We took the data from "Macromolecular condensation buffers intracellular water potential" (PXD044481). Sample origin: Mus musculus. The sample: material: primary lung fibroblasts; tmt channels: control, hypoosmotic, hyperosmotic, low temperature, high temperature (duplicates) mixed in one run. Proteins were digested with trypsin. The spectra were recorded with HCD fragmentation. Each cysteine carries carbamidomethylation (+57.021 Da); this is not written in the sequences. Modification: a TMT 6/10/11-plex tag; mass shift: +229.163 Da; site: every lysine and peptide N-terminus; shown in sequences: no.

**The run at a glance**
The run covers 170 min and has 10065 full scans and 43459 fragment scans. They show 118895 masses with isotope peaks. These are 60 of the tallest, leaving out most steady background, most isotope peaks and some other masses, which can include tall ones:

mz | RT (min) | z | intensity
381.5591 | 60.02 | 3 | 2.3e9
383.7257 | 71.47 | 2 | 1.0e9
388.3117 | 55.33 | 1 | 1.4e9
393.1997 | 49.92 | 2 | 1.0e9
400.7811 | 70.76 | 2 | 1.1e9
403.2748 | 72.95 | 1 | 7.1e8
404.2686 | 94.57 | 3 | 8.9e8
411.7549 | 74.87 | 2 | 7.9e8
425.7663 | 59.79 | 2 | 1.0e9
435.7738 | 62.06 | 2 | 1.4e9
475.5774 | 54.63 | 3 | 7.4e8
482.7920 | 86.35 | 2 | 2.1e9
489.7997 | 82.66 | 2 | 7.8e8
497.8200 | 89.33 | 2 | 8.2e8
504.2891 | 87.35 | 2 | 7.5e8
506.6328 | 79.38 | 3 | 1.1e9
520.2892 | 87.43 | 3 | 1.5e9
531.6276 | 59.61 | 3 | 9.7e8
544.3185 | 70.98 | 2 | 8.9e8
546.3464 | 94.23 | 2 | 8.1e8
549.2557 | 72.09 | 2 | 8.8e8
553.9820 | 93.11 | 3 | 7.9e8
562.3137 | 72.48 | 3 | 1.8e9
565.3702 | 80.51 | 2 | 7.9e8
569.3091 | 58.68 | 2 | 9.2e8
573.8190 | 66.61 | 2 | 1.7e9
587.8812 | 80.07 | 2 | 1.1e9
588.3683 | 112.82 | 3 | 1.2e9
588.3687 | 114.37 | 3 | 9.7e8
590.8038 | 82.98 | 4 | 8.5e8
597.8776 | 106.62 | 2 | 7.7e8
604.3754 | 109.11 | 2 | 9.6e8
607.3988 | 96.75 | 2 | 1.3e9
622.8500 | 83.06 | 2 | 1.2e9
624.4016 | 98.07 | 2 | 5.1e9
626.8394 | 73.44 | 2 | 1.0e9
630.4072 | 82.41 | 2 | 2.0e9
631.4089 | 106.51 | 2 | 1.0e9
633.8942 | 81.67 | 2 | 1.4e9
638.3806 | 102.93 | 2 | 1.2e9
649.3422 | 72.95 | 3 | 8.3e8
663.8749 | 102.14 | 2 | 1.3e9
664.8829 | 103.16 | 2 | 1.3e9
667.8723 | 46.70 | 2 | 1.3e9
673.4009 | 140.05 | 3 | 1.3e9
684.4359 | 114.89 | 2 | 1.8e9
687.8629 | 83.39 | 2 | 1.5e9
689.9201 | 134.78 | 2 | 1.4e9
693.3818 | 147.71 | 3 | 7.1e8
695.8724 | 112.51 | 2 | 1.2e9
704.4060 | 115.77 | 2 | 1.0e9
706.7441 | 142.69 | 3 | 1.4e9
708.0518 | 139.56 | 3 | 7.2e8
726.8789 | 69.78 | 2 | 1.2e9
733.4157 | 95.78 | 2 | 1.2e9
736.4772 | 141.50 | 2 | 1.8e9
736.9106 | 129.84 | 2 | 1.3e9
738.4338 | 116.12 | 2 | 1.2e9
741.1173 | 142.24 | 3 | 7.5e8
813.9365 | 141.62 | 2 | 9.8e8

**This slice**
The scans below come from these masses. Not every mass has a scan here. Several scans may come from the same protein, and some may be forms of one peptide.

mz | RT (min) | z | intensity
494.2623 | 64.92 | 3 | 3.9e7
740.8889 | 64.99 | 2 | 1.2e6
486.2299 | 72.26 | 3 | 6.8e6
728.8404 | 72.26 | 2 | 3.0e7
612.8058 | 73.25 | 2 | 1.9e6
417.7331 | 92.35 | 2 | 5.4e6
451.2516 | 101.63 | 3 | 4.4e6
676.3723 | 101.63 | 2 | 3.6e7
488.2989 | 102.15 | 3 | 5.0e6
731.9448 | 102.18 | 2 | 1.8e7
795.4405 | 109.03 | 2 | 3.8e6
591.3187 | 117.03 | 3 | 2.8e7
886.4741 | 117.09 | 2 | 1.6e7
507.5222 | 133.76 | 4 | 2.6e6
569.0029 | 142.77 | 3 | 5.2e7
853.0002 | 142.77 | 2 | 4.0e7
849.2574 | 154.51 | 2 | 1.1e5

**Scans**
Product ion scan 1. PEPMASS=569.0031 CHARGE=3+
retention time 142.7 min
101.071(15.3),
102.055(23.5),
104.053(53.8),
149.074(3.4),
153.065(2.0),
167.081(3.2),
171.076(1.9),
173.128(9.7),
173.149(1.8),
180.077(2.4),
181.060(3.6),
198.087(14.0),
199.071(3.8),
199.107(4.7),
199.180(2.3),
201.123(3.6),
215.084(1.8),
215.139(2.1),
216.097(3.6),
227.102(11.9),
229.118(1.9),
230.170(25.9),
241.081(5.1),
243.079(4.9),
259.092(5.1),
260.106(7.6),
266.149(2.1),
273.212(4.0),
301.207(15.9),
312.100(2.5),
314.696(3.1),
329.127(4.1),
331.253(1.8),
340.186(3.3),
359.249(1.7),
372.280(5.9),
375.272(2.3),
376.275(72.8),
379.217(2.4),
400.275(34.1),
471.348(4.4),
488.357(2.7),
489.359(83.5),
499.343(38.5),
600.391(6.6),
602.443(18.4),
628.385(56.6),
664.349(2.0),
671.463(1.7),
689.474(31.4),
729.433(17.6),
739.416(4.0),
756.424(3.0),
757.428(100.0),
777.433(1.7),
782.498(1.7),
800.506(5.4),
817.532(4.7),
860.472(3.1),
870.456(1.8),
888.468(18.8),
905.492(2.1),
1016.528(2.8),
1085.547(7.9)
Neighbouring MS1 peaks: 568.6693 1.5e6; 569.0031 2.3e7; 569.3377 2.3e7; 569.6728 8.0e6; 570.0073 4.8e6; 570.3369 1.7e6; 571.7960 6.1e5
Candidate: AVVEEMQSLLK [confident, 99%]
Ions assigned:
| m/z | ion |
|---|---|
| 101.07 | imm(Q) |
| 102.06 | imm(E) |
| 104.05 | imm(M) |
| 173.13 | internal SL-CO |
| 198.09 | internal QS-H2O |
| 201.12 | internal SL |
| 216.10 | internal QS |
| 229.12 | internal VE |
| 230.17 | whole tag |
| 241.08 | internal EE-H2O |
| 259.09 | internal EE |
| 260.11 | internal MQ |
| 273.21 | a1+ |
| 301.21 | b1+ |
| 359.25 | y1-NH3+ |
| 372.28 | a2+ |
| 376.28 | y1+ |
| 400.28 | b2+ |
| 471.35 | a3+ |
| 489.36 | y2+ |
| 499.34 | b3+ |
| 600.39 | a4+ |
| 602.44 | y3+ |
| 628.39 | b4+ |
| 671.46 | y4-H2O+ |
| 689.47 | y4+ |
| 729.43 | a5+ |
| 739.42 | b5-H2O+ |
| 757.43 | b5+ |
| 800.51 | y5-NH3+ |
| 817.53 | y5+ |
| 860.47 | a6+ |
| 870.46 | b6-H2O+ |
| 888.47 | b6+ |
| 1016.53 | b7+ |
| 1085.55 | b8-H2O+ |

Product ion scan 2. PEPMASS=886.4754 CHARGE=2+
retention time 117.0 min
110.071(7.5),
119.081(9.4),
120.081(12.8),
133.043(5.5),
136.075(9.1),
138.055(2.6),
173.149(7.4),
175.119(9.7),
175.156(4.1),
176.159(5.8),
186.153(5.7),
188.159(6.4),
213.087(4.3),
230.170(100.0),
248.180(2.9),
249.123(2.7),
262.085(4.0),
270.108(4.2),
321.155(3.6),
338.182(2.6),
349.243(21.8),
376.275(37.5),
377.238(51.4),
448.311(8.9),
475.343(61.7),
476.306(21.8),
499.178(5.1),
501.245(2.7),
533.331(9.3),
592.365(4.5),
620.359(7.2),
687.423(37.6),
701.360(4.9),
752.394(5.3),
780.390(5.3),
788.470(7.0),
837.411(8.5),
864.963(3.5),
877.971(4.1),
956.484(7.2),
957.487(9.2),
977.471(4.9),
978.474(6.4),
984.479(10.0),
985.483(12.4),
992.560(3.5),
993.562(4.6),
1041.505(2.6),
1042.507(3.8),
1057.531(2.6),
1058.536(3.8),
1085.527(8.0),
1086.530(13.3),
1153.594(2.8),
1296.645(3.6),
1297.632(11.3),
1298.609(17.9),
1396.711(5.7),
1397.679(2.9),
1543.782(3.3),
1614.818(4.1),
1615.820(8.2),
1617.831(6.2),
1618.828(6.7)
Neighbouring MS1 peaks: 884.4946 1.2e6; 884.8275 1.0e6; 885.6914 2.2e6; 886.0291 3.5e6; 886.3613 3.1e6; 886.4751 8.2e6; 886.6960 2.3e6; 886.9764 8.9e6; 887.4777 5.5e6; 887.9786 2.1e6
Candidate: FVGSCGFTPDVK [confident, 99%]
Ions assigned:
| m/z | ion |
|---|---|
| 120.08 | imm(F) |
| 133.04 | imm(C(cam)) |
| 213.09 | internal PD |
| 230.17 | whole tag |
| 249.12 | internal FT |
| 349.24 | a1+ |
| 376.28 | y1+ |
| 377.24 | b1+ |
| 448.31 | a2+ |
| 475.34 | y2+ |
| 476.31 | b2+ |
| 533.33 | b3+ |
| 592.37 | a4+ |
| 620.36 | b4+ |
| 687.42 | y4+ |
| 752.39 | a5+ |
| 780.39 | b5+ |
| 788.47 | y5+ |
| 837.41 | b6+ |
| 956.48 | a7+ |
| 984.48 | b7+ |
| 992.56 | y7+ |
| 1057.53 | a8+ |
| 1085.53 | b8+ |
| 1296.65 | y10+ |

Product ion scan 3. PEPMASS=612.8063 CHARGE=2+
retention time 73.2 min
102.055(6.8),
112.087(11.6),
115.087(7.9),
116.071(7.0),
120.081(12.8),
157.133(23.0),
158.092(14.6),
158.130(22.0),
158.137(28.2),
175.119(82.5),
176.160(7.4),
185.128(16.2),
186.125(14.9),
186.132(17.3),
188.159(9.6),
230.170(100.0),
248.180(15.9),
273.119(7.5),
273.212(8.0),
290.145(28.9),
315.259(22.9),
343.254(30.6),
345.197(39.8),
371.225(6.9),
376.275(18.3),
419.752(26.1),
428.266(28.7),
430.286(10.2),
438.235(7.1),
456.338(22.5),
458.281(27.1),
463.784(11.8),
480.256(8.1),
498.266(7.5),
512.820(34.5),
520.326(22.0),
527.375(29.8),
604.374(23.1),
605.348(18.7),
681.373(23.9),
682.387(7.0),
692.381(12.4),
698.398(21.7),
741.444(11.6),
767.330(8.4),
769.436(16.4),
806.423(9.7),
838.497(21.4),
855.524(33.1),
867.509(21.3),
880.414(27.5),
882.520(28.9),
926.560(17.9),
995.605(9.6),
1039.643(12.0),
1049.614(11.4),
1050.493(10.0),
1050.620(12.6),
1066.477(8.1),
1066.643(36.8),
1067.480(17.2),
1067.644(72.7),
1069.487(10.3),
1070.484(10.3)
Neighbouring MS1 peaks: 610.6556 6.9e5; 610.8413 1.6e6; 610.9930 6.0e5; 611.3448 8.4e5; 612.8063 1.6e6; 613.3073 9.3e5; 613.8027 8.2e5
Candidate: DIFSNEDR [confident, 99%]
Ions assigned:
| m/z | ion |
|---|---|
| 102.06 | imm(E) |
| 112.09 | imm(R-NH3) |
| 120.08 | imm(F) |
| 158.09 | y1-NH3+ |
| 175.12 | y1+ |
| 230.17 | whole tag |
| 273.12 | y2-NH3+ |
| 290.15 | y2+ |
| 345.20 | b1+ |
| 430.29 | a2+ |
| 458.28 | b2+ |
| 605.35 | b3+ |
| 692.38 | b4+ |
| 767.33 | y6+ |
| 806.42 | b5+ |
| 880.41 | y7+ |
| 1050.49 | b7+ |

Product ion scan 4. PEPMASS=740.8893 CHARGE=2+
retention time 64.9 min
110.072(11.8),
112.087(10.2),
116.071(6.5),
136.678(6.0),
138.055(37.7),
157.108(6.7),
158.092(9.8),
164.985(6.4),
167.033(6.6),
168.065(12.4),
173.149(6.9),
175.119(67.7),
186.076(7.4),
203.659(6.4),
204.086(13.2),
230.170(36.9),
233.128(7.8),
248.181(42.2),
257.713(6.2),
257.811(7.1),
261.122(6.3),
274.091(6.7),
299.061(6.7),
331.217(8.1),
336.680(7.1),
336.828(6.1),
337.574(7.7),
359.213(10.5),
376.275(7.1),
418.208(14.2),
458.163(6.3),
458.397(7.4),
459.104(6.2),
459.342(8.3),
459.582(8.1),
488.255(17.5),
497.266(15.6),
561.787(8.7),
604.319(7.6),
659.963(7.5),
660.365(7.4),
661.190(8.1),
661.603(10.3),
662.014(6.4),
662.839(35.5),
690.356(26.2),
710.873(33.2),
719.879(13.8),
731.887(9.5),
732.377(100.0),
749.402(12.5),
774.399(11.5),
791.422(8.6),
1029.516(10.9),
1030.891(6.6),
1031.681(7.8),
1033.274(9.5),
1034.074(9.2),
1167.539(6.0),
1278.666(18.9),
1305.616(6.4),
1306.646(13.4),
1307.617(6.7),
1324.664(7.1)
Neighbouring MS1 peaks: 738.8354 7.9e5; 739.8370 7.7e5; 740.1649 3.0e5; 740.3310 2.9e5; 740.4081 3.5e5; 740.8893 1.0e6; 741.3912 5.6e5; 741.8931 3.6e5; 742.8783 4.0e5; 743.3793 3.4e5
Candidate: EEFRPSAPYR [fairly confident, 90%]
Ions assigned:
| m/z | ion |
|---|---|
| 112.09 | imm(R-NH3) |
| 157.11 | y1-H2O+ |
| 158.09 | y1-NH3+ |
| 175.12 | y1+ |
| 230.17 | whole tag |
| 331.22 | a1+ |
| 336.68 | y6-H2O++ |
| 359.21 | b1+ |
| 418.21 | y3-NH3+ |
| 488.26 | b2+ |
| 497.27 | y8++ |
| 561.79 | y9++ |
| 690.36 | y6+ |
| 731.89 | precursor-H2O++ |
| 732.38 | precursor-NH3++ |
| 774.40 | b4-NH3+ |
| 791.42 | b4+ |
| 1029.52 | b7-NH3+ |

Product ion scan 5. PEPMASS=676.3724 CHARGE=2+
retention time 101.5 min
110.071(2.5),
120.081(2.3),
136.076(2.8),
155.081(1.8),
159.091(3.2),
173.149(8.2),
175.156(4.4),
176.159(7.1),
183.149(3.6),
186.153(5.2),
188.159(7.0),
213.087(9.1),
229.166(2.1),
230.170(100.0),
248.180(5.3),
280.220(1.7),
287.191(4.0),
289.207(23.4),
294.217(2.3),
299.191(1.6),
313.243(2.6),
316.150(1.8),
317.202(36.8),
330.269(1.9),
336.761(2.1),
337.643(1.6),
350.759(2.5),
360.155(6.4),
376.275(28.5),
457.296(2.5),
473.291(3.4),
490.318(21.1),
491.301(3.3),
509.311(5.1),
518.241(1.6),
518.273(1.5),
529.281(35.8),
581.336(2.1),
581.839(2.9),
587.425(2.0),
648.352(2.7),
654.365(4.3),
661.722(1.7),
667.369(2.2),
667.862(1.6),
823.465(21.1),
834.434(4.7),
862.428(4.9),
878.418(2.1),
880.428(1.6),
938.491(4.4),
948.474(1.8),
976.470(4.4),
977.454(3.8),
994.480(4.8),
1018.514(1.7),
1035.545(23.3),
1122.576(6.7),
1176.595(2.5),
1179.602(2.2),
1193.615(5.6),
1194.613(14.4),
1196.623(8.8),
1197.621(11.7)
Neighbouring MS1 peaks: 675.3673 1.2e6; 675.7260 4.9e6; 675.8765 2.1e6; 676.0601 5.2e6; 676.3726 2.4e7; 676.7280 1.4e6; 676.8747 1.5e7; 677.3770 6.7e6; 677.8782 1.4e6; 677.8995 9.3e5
Candidate: SPDFWNK [fairly confident, 95%]
Ions assigned:
| m/z | ion |
|---|---|
| 120.08 | imm(F) |
| 159.09 | imm(W) |
| 213.09 | internal PD |
| 230.17 | whole tag |
| 289.21 | a1+ |
| 317.20 | b1+ |
| 360.16 | internal PDF |
| 376.28 | y1+ |
| 473.29 | y2-NH3+ |
| 490.32 | y2+ |
| 518.27 | y6++ |
| 529.28 | b3+ |
| 667.37 | precursor-H2O++ |
| 667.86 | precursor-NH3++ |
| 823.47 | y4+ |
| 834.43 | a5+ |
| 862.43 | b5+ |
| 938.49 | y5+ |
| 948.47 | a6+ |
| 976.47 | b6+ |
| 1018.51 | y6-NH3+ |
| 1035.55 | y6+ |

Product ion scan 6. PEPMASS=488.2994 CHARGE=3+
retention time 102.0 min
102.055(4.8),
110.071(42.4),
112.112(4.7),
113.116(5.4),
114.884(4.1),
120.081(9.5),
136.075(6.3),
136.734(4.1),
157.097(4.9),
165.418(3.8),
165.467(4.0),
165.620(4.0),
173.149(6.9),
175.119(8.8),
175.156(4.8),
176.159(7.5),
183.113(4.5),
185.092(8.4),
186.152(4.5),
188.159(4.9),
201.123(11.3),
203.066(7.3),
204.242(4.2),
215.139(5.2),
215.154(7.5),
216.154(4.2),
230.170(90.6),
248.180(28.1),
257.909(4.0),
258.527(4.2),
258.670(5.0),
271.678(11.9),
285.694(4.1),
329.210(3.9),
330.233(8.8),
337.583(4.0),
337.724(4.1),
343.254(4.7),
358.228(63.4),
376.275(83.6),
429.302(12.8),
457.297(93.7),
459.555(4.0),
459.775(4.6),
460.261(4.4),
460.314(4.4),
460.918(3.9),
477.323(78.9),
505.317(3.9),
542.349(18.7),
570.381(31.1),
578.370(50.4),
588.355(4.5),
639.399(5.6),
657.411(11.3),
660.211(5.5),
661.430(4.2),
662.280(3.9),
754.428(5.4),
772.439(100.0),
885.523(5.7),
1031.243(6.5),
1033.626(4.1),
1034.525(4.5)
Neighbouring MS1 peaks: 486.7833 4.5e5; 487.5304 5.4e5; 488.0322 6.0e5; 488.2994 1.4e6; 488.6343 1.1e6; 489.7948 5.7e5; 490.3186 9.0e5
Candidate: QVLSDLTTK [confident, 99%]
Ions assigned:
| m/z | ion |
|---|---|
| 183.11 | internal LS-H2O |
| 201.12 | internal LS |
| 203.07 | internal SD |
| 215.14 | internal LT |
| 230.17 | whole tag |
| 330.23 | a1+ |
| 358.23 | b1+ |
| 376.28 | y1+ |
| 429.30 | a2+ |
| 457.30 | b2+ |
| 477.32 | y2+ |
| 570.38 | b3+ |
| 578.37 | y3+ |
| 639.40 | b4-H2O+ |
| 657.41 | b4+ |
| 754.43 | b5-H2O+ |
| 772.44 | b5+ |
| 885.52 | b6+ |

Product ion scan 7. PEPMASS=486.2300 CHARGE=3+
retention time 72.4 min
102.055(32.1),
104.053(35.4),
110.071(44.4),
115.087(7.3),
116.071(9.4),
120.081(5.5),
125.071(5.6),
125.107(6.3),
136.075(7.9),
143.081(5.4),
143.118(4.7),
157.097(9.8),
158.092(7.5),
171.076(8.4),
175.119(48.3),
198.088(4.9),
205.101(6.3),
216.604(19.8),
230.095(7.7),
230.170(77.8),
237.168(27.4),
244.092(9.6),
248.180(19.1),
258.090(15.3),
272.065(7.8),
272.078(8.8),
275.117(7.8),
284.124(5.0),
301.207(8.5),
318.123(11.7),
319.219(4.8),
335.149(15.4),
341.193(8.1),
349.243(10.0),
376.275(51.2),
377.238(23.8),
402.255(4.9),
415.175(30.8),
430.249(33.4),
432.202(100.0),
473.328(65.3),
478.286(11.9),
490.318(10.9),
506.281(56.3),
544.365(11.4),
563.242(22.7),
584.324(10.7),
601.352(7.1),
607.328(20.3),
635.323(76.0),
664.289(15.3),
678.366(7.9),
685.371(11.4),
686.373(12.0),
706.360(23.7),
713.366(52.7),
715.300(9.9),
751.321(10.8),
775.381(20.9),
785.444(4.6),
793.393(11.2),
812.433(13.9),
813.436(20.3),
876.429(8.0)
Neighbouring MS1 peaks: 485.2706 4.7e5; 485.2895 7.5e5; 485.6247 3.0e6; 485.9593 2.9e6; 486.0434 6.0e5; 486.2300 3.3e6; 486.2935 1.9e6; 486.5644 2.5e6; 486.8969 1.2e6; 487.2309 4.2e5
Candidate: FEEASTMPCR [confident, 99%]
Ions assigned:
| m/z | ion |
|---|---|
| 102.06 | imm(E) |
| 104.05 | imm(M) |
| 120.08 | imm(F) |
| 158.09 | y1-NH3+ |
| 175.12 | y1+ |
| 216.60 | y3++ |
| 230.10 | internal PC-CO |
| 230.17 | whole tag |
| 258.09 | internal PC |
| 318.12 | y2-NH3+ |
| 335.15 | y2+ |
| 349.24 | a1+ |
| 377.24 | b1+ |
| 415.18 | y3-NH3+ |
| 432.20 | y3+ |
| 478.29 | a2+ |
| 506.28 | b2+ |
| 563.24 | y4+ |
| 607.33 | a3+ |
| 635.32 | b3+ |
| 664.29 | y5+ |
| 678.37 | a4+ |
| 706.36 | b4+ |
| 751.32 | y6+ |
| 775.38 | b5-H2O+ |
| 793.39 | b5+ |
| 876.43 | b6-H2O+ |
Likely interfering peptide: AEPGEVVAPK (3+, m/z 485.62): y1+ 376.28, b2+ 430.25, y2+ 473.33, y3+ 544.37, b4+ 584.32, b5+ 713.37, b6+ 812.43

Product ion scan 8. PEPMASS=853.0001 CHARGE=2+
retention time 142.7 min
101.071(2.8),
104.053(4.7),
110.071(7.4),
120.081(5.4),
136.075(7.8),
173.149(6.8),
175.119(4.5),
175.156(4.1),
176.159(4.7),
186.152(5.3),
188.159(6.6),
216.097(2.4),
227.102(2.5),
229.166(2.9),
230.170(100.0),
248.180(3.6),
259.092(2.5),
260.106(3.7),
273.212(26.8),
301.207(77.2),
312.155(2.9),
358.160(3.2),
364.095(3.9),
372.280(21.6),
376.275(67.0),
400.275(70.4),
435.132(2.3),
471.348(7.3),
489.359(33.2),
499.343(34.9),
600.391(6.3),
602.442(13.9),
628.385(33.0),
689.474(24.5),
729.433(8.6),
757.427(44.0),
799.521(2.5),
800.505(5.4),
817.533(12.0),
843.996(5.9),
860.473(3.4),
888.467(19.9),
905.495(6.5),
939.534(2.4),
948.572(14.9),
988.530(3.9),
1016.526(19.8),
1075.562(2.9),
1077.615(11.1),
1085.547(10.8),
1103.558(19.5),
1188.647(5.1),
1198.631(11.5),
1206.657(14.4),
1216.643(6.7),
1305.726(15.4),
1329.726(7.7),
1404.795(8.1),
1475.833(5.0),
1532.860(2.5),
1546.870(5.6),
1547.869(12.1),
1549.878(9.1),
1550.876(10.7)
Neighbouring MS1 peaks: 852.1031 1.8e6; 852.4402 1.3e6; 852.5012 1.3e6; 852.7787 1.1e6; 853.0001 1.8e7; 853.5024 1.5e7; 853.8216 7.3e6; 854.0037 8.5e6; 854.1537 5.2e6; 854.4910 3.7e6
Same neutral mass as scan 1, in a different charge state and at about the same time. The peaks in common include that scan's b5+, b6+, b7+, y1+, y2+, y3+, y4+ and y5+.
Candidate: AVVEEMQSLLK [confident, 99%]
Ions assigned:
| m/z | ion |
|---|---|
| 101.07 | imm(Q) |
| 104.05 | imm(M) |
| 216.10 | internal QS |
| 230.17 | whole tag |
| 259.09 | internal EE |
| 260.11 | internal MQ |
| 273.21 | a1+ |
| 301.21 | b1+ |
| 358.16 | internal VEE |
| 372.28 | a2+ |
| 376.28 | y1+ |
| 400.28 | b2+ |
| 471.35 | a3+ |
| 489.36 | y2+ |
| 499.34 | b3+ |
| 600.39 | a4+ |
| 602.44 | y3+ |
| 628.39 | b4+ |
| 689.47 | y4+ |
| 729.43 | a5+ |
| 757.43 | b5+ |
| 799.52 | y5-H2O+ |
| 800.51 | y5-NH3+ |
| 817.53 | y5+ |
| 844.00 | precursor-H2O++ |
| 860.47 | a6+ |
| 888.47 | b6+ |
| 948.57 | y6+ |
| 988.53 | a7+ |
| 1016.53 | b7+ |
| 1075.56 | a8+ |
| 1077.62 | y7+ |
| 1085.55 | b8-H2O+ |
| 1103.56 | b8+ |
| 1188.65 | y8-H2O+ |
| 1198.63 | b9-H2O+ |
| 1206.66 | y8+ |
| 1216.64 | b9+ |
| 1305.73 | y9+ |
| 1329.73 | b10+ |
| 1404.80 | y10+ |

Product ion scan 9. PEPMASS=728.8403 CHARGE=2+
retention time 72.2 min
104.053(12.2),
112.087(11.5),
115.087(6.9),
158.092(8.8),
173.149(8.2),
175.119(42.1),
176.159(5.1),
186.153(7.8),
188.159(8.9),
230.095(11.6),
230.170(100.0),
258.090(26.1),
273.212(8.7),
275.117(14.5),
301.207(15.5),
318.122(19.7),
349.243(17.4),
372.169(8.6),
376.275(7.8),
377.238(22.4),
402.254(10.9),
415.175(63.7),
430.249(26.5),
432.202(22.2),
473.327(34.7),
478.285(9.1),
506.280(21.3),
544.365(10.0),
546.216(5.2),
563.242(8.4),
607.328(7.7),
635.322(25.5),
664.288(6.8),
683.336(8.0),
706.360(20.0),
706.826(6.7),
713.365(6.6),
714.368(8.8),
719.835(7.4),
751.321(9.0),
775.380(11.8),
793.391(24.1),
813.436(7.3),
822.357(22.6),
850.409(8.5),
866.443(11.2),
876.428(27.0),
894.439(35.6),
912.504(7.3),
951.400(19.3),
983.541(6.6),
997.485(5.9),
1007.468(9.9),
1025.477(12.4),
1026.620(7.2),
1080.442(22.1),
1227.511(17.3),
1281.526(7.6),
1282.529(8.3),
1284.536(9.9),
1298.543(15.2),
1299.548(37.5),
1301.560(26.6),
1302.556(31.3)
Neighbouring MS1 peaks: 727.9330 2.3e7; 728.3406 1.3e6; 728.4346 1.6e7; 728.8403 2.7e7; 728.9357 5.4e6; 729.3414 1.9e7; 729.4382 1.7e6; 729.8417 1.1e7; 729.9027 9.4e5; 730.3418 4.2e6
The same neutral mass as scan 7, in a different charge state and at about the same time. The peaks in common include that scan's b3+, b4+, b5+, y1+, y3+, y4+, y5+ and y6+.
Candidate: FEEASTMPCR [confident, 99%]
Ions assigned:
| m/z | ion |
|---|---|
| 104.05 | imm(M) |
| 112.09 | imm(R-NH3) |
| 158.09 | y1-NH3+ |
| 175.12 | y1+ |
| 230.10 | internal PC-CO |
| 230.17 | whole tag |
| 258.09 | internal PC |
| 318.12 | y2-NH3+ |
| 349.24 | a1+ |
| 377.24 | b1+ |
| 415.18 | y3-NH3+ |
| 432.20 | y3+ |
| 478.29 | a2+ |
| 506.28 | b2+ |
| 546.22 | y4-NH3+ |
| 563.24 | y4+ |
| 607.33 | a3+ |
| 635.32 | b3+ |
| 664.29 | y5+ |
| 706.36 | b4+ |
| 719.84 | precursor-H2O++ |
| 751.32 | y6+ |
| 775.38 | b5-H2O+ |
| 793.39 | b5+ |
| 822.36 | y7+ |
| 866.44 | a6+ |
| 876.43 | b6-H2O+ |
| 894.44 | b6+ |
| 951.40 | y8+ |
| 997.49 | a7+ |
| 1007.47 | b7-H2O+ |
| 1025.48 | b7+ |
| 1080.44 | y9+ |

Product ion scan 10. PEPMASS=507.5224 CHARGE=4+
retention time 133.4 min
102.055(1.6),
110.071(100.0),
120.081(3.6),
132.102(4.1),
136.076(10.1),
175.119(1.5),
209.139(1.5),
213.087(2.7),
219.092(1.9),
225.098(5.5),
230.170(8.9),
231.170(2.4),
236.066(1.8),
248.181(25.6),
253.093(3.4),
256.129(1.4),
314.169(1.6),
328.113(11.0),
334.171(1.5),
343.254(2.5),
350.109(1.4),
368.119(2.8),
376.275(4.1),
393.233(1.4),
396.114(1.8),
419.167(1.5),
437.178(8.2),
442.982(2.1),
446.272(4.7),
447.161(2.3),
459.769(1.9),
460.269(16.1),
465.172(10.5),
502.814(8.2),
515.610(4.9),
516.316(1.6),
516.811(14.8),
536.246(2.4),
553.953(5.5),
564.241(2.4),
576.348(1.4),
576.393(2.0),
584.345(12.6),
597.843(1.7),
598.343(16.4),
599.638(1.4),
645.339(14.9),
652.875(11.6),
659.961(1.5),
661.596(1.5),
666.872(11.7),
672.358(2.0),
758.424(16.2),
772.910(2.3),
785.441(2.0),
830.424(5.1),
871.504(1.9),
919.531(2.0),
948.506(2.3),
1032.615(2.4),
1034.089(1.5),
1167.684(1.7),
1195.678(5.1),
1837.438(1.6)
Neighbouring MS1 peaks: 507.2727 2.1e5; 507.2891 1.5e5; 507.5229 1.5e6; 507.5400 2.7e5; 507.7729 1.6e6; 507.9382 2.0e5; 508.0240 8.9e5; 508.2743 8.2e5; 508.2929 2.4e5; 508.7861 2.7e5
Candidate: unassigned

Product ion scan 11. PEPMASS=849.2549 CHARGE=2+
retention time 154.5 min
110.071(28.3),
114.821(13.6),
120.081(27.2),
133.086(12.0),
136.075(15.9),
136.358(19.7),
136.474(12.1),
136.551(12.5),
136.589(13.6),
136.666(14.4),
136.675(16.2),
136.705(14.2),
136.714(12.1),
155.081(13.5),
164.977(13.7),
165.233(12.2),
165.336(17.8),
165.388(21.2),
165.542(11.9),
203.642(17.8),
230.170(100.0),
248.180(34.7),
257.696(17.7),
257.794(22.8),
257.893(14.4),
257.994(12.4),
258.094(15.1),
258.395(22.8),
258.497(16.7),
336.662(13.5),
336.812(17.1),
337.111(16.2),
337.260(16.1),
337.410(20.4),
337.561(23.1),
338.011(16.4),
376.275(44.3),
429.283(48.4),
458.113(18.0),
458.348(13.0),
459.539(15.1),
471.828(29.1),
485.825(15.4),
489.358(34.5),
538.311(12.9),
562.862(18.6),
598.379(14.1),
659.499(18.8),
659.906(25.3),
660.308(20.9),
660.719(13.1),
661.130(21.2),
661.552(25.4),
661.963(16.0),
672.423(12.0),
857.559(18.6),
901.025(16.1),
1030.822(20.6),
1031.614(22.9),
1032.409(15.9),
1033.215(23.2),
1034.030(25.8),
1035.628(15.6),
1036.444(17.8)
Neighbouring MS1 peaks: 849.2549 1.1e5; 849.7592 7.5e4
Candidate: not identified

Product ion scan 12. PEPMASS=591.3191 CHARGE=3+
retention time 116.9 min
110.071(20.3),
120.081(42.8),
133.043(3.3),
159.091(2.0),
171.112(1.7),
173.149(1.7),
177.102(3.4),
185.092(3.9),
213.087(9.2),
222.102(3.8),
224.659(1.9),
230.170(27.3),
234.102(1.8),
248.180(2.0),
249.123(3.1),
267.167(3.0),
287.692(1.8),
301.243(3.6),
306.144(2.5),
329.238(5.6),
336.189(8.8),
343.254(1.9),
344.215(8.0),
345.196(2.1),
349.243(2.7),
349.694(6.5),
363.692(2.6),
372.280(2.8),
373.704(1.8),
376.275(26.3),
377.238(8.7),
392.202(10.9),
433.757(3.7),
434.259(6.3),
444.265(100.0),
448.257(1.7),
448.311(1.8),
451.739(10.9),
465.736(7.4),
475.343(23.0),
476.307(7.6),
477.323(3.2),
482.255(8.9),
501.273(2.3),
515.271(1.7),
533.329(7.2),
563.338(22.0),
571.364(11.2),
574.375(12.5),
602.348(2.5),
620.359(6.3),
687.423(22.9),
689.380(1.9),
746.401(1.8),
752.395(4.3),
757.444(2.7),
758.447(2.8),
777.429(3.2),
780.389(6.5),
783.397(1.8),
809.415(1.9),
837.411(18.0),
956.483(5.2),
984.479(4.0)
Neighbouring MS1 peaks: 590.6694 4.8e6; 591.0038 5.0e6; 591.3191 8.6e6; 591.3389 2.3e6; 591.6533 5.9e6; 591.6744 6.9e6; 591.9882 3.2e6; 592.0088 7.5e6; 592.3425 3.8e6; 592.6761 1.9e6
The same neutral mass as scan 2, in a different charge state and at about the same time. The peaks in common include that scan's b3+, b4+, b5+, b6+, b7+, y1+, y2+ and y4+.
Candidate: FVGSCGFTPDVK [confident, 99%]
Ions assigned:
| m/z | ion |
|---|---|
| 120.08 | imm(F) |
| 133.04 | imm(C(cam)) |
| 230.17 | whole tag |
| 306.14 | internal GFT |
| 344.22 | y4++ |
| 349.24 | a1+ |
| 376.28 | y1+ |
| 377.24 | b1+ |
| 448.31 | a2+ |
| 475.34 | y2+ |
| 476.31 | b2+ |
| 533.33 | b3+ |
| 602.35 | b4-H2O+ |
| 620.36 | b4+ |
| 687.42 | y4+ |
| 752.40 | a5+ |
| 780.39 | b5+ |
| 809.42 | a6+ |
| 837.41 | b6+ |
| 956.48 | a7+ |
| 984.48 | b7+ |

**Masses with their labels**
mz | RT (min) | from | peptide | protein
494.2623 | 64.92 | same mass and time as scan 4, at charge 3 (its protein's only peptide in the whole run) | EEFRPSAPYR | Abat (rests on one peptide)
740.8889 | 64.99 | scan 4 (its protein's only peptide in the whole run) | EEFRPSAPYR | Abat (rests on one peptide)
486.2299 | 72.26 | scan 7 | FEEASTMPCR | Tbl2
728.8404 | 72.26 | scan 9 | FEEASTMPCR | Tbl2
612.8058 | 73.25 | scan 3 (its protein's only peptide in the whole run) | DIFSNEDR | Slc24a3 (rests on one peptide)
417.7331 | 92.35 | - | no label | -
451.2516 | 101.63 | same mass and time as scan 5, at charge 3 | SPDFWNK | Ufsp2
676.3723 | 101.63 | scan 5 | SPDFWNK | Ufsp2
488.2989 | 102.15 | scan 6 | QVLSDLTTK | Ufsp2
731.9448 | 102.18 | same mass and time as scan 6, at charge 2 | QVLSDLTTK | Ufsp2
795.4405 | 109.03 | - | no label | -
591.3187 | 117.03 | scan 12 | FVGSCGFTPDVK | Tbl2
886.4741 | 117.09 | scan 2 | FVGSCGFTPDVK | Tbl2
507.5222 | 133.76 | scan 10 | no label | -
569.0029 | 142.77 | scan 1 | AVVEEMQSLLK | Tbl2
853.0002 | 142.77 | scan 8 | AVVEEMQSLLK | Tbl2
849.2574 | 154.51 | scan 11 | no label | -

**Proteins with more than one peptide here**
- Scans 1, 2, 7, 8, 9 and 12: 3 peptides of Transducin beta-like protein 2 (Tbl2, Q9R099). These scans cover residues 239-250, 322-331 and 402-412 of its 442 residues.
- Scans 5 and 6: 2 peptides of Ufm1-specific protease 2 (Ufsp2, Q99K23). These scans cover residues 31-39 and 440-446 of its 461 residues.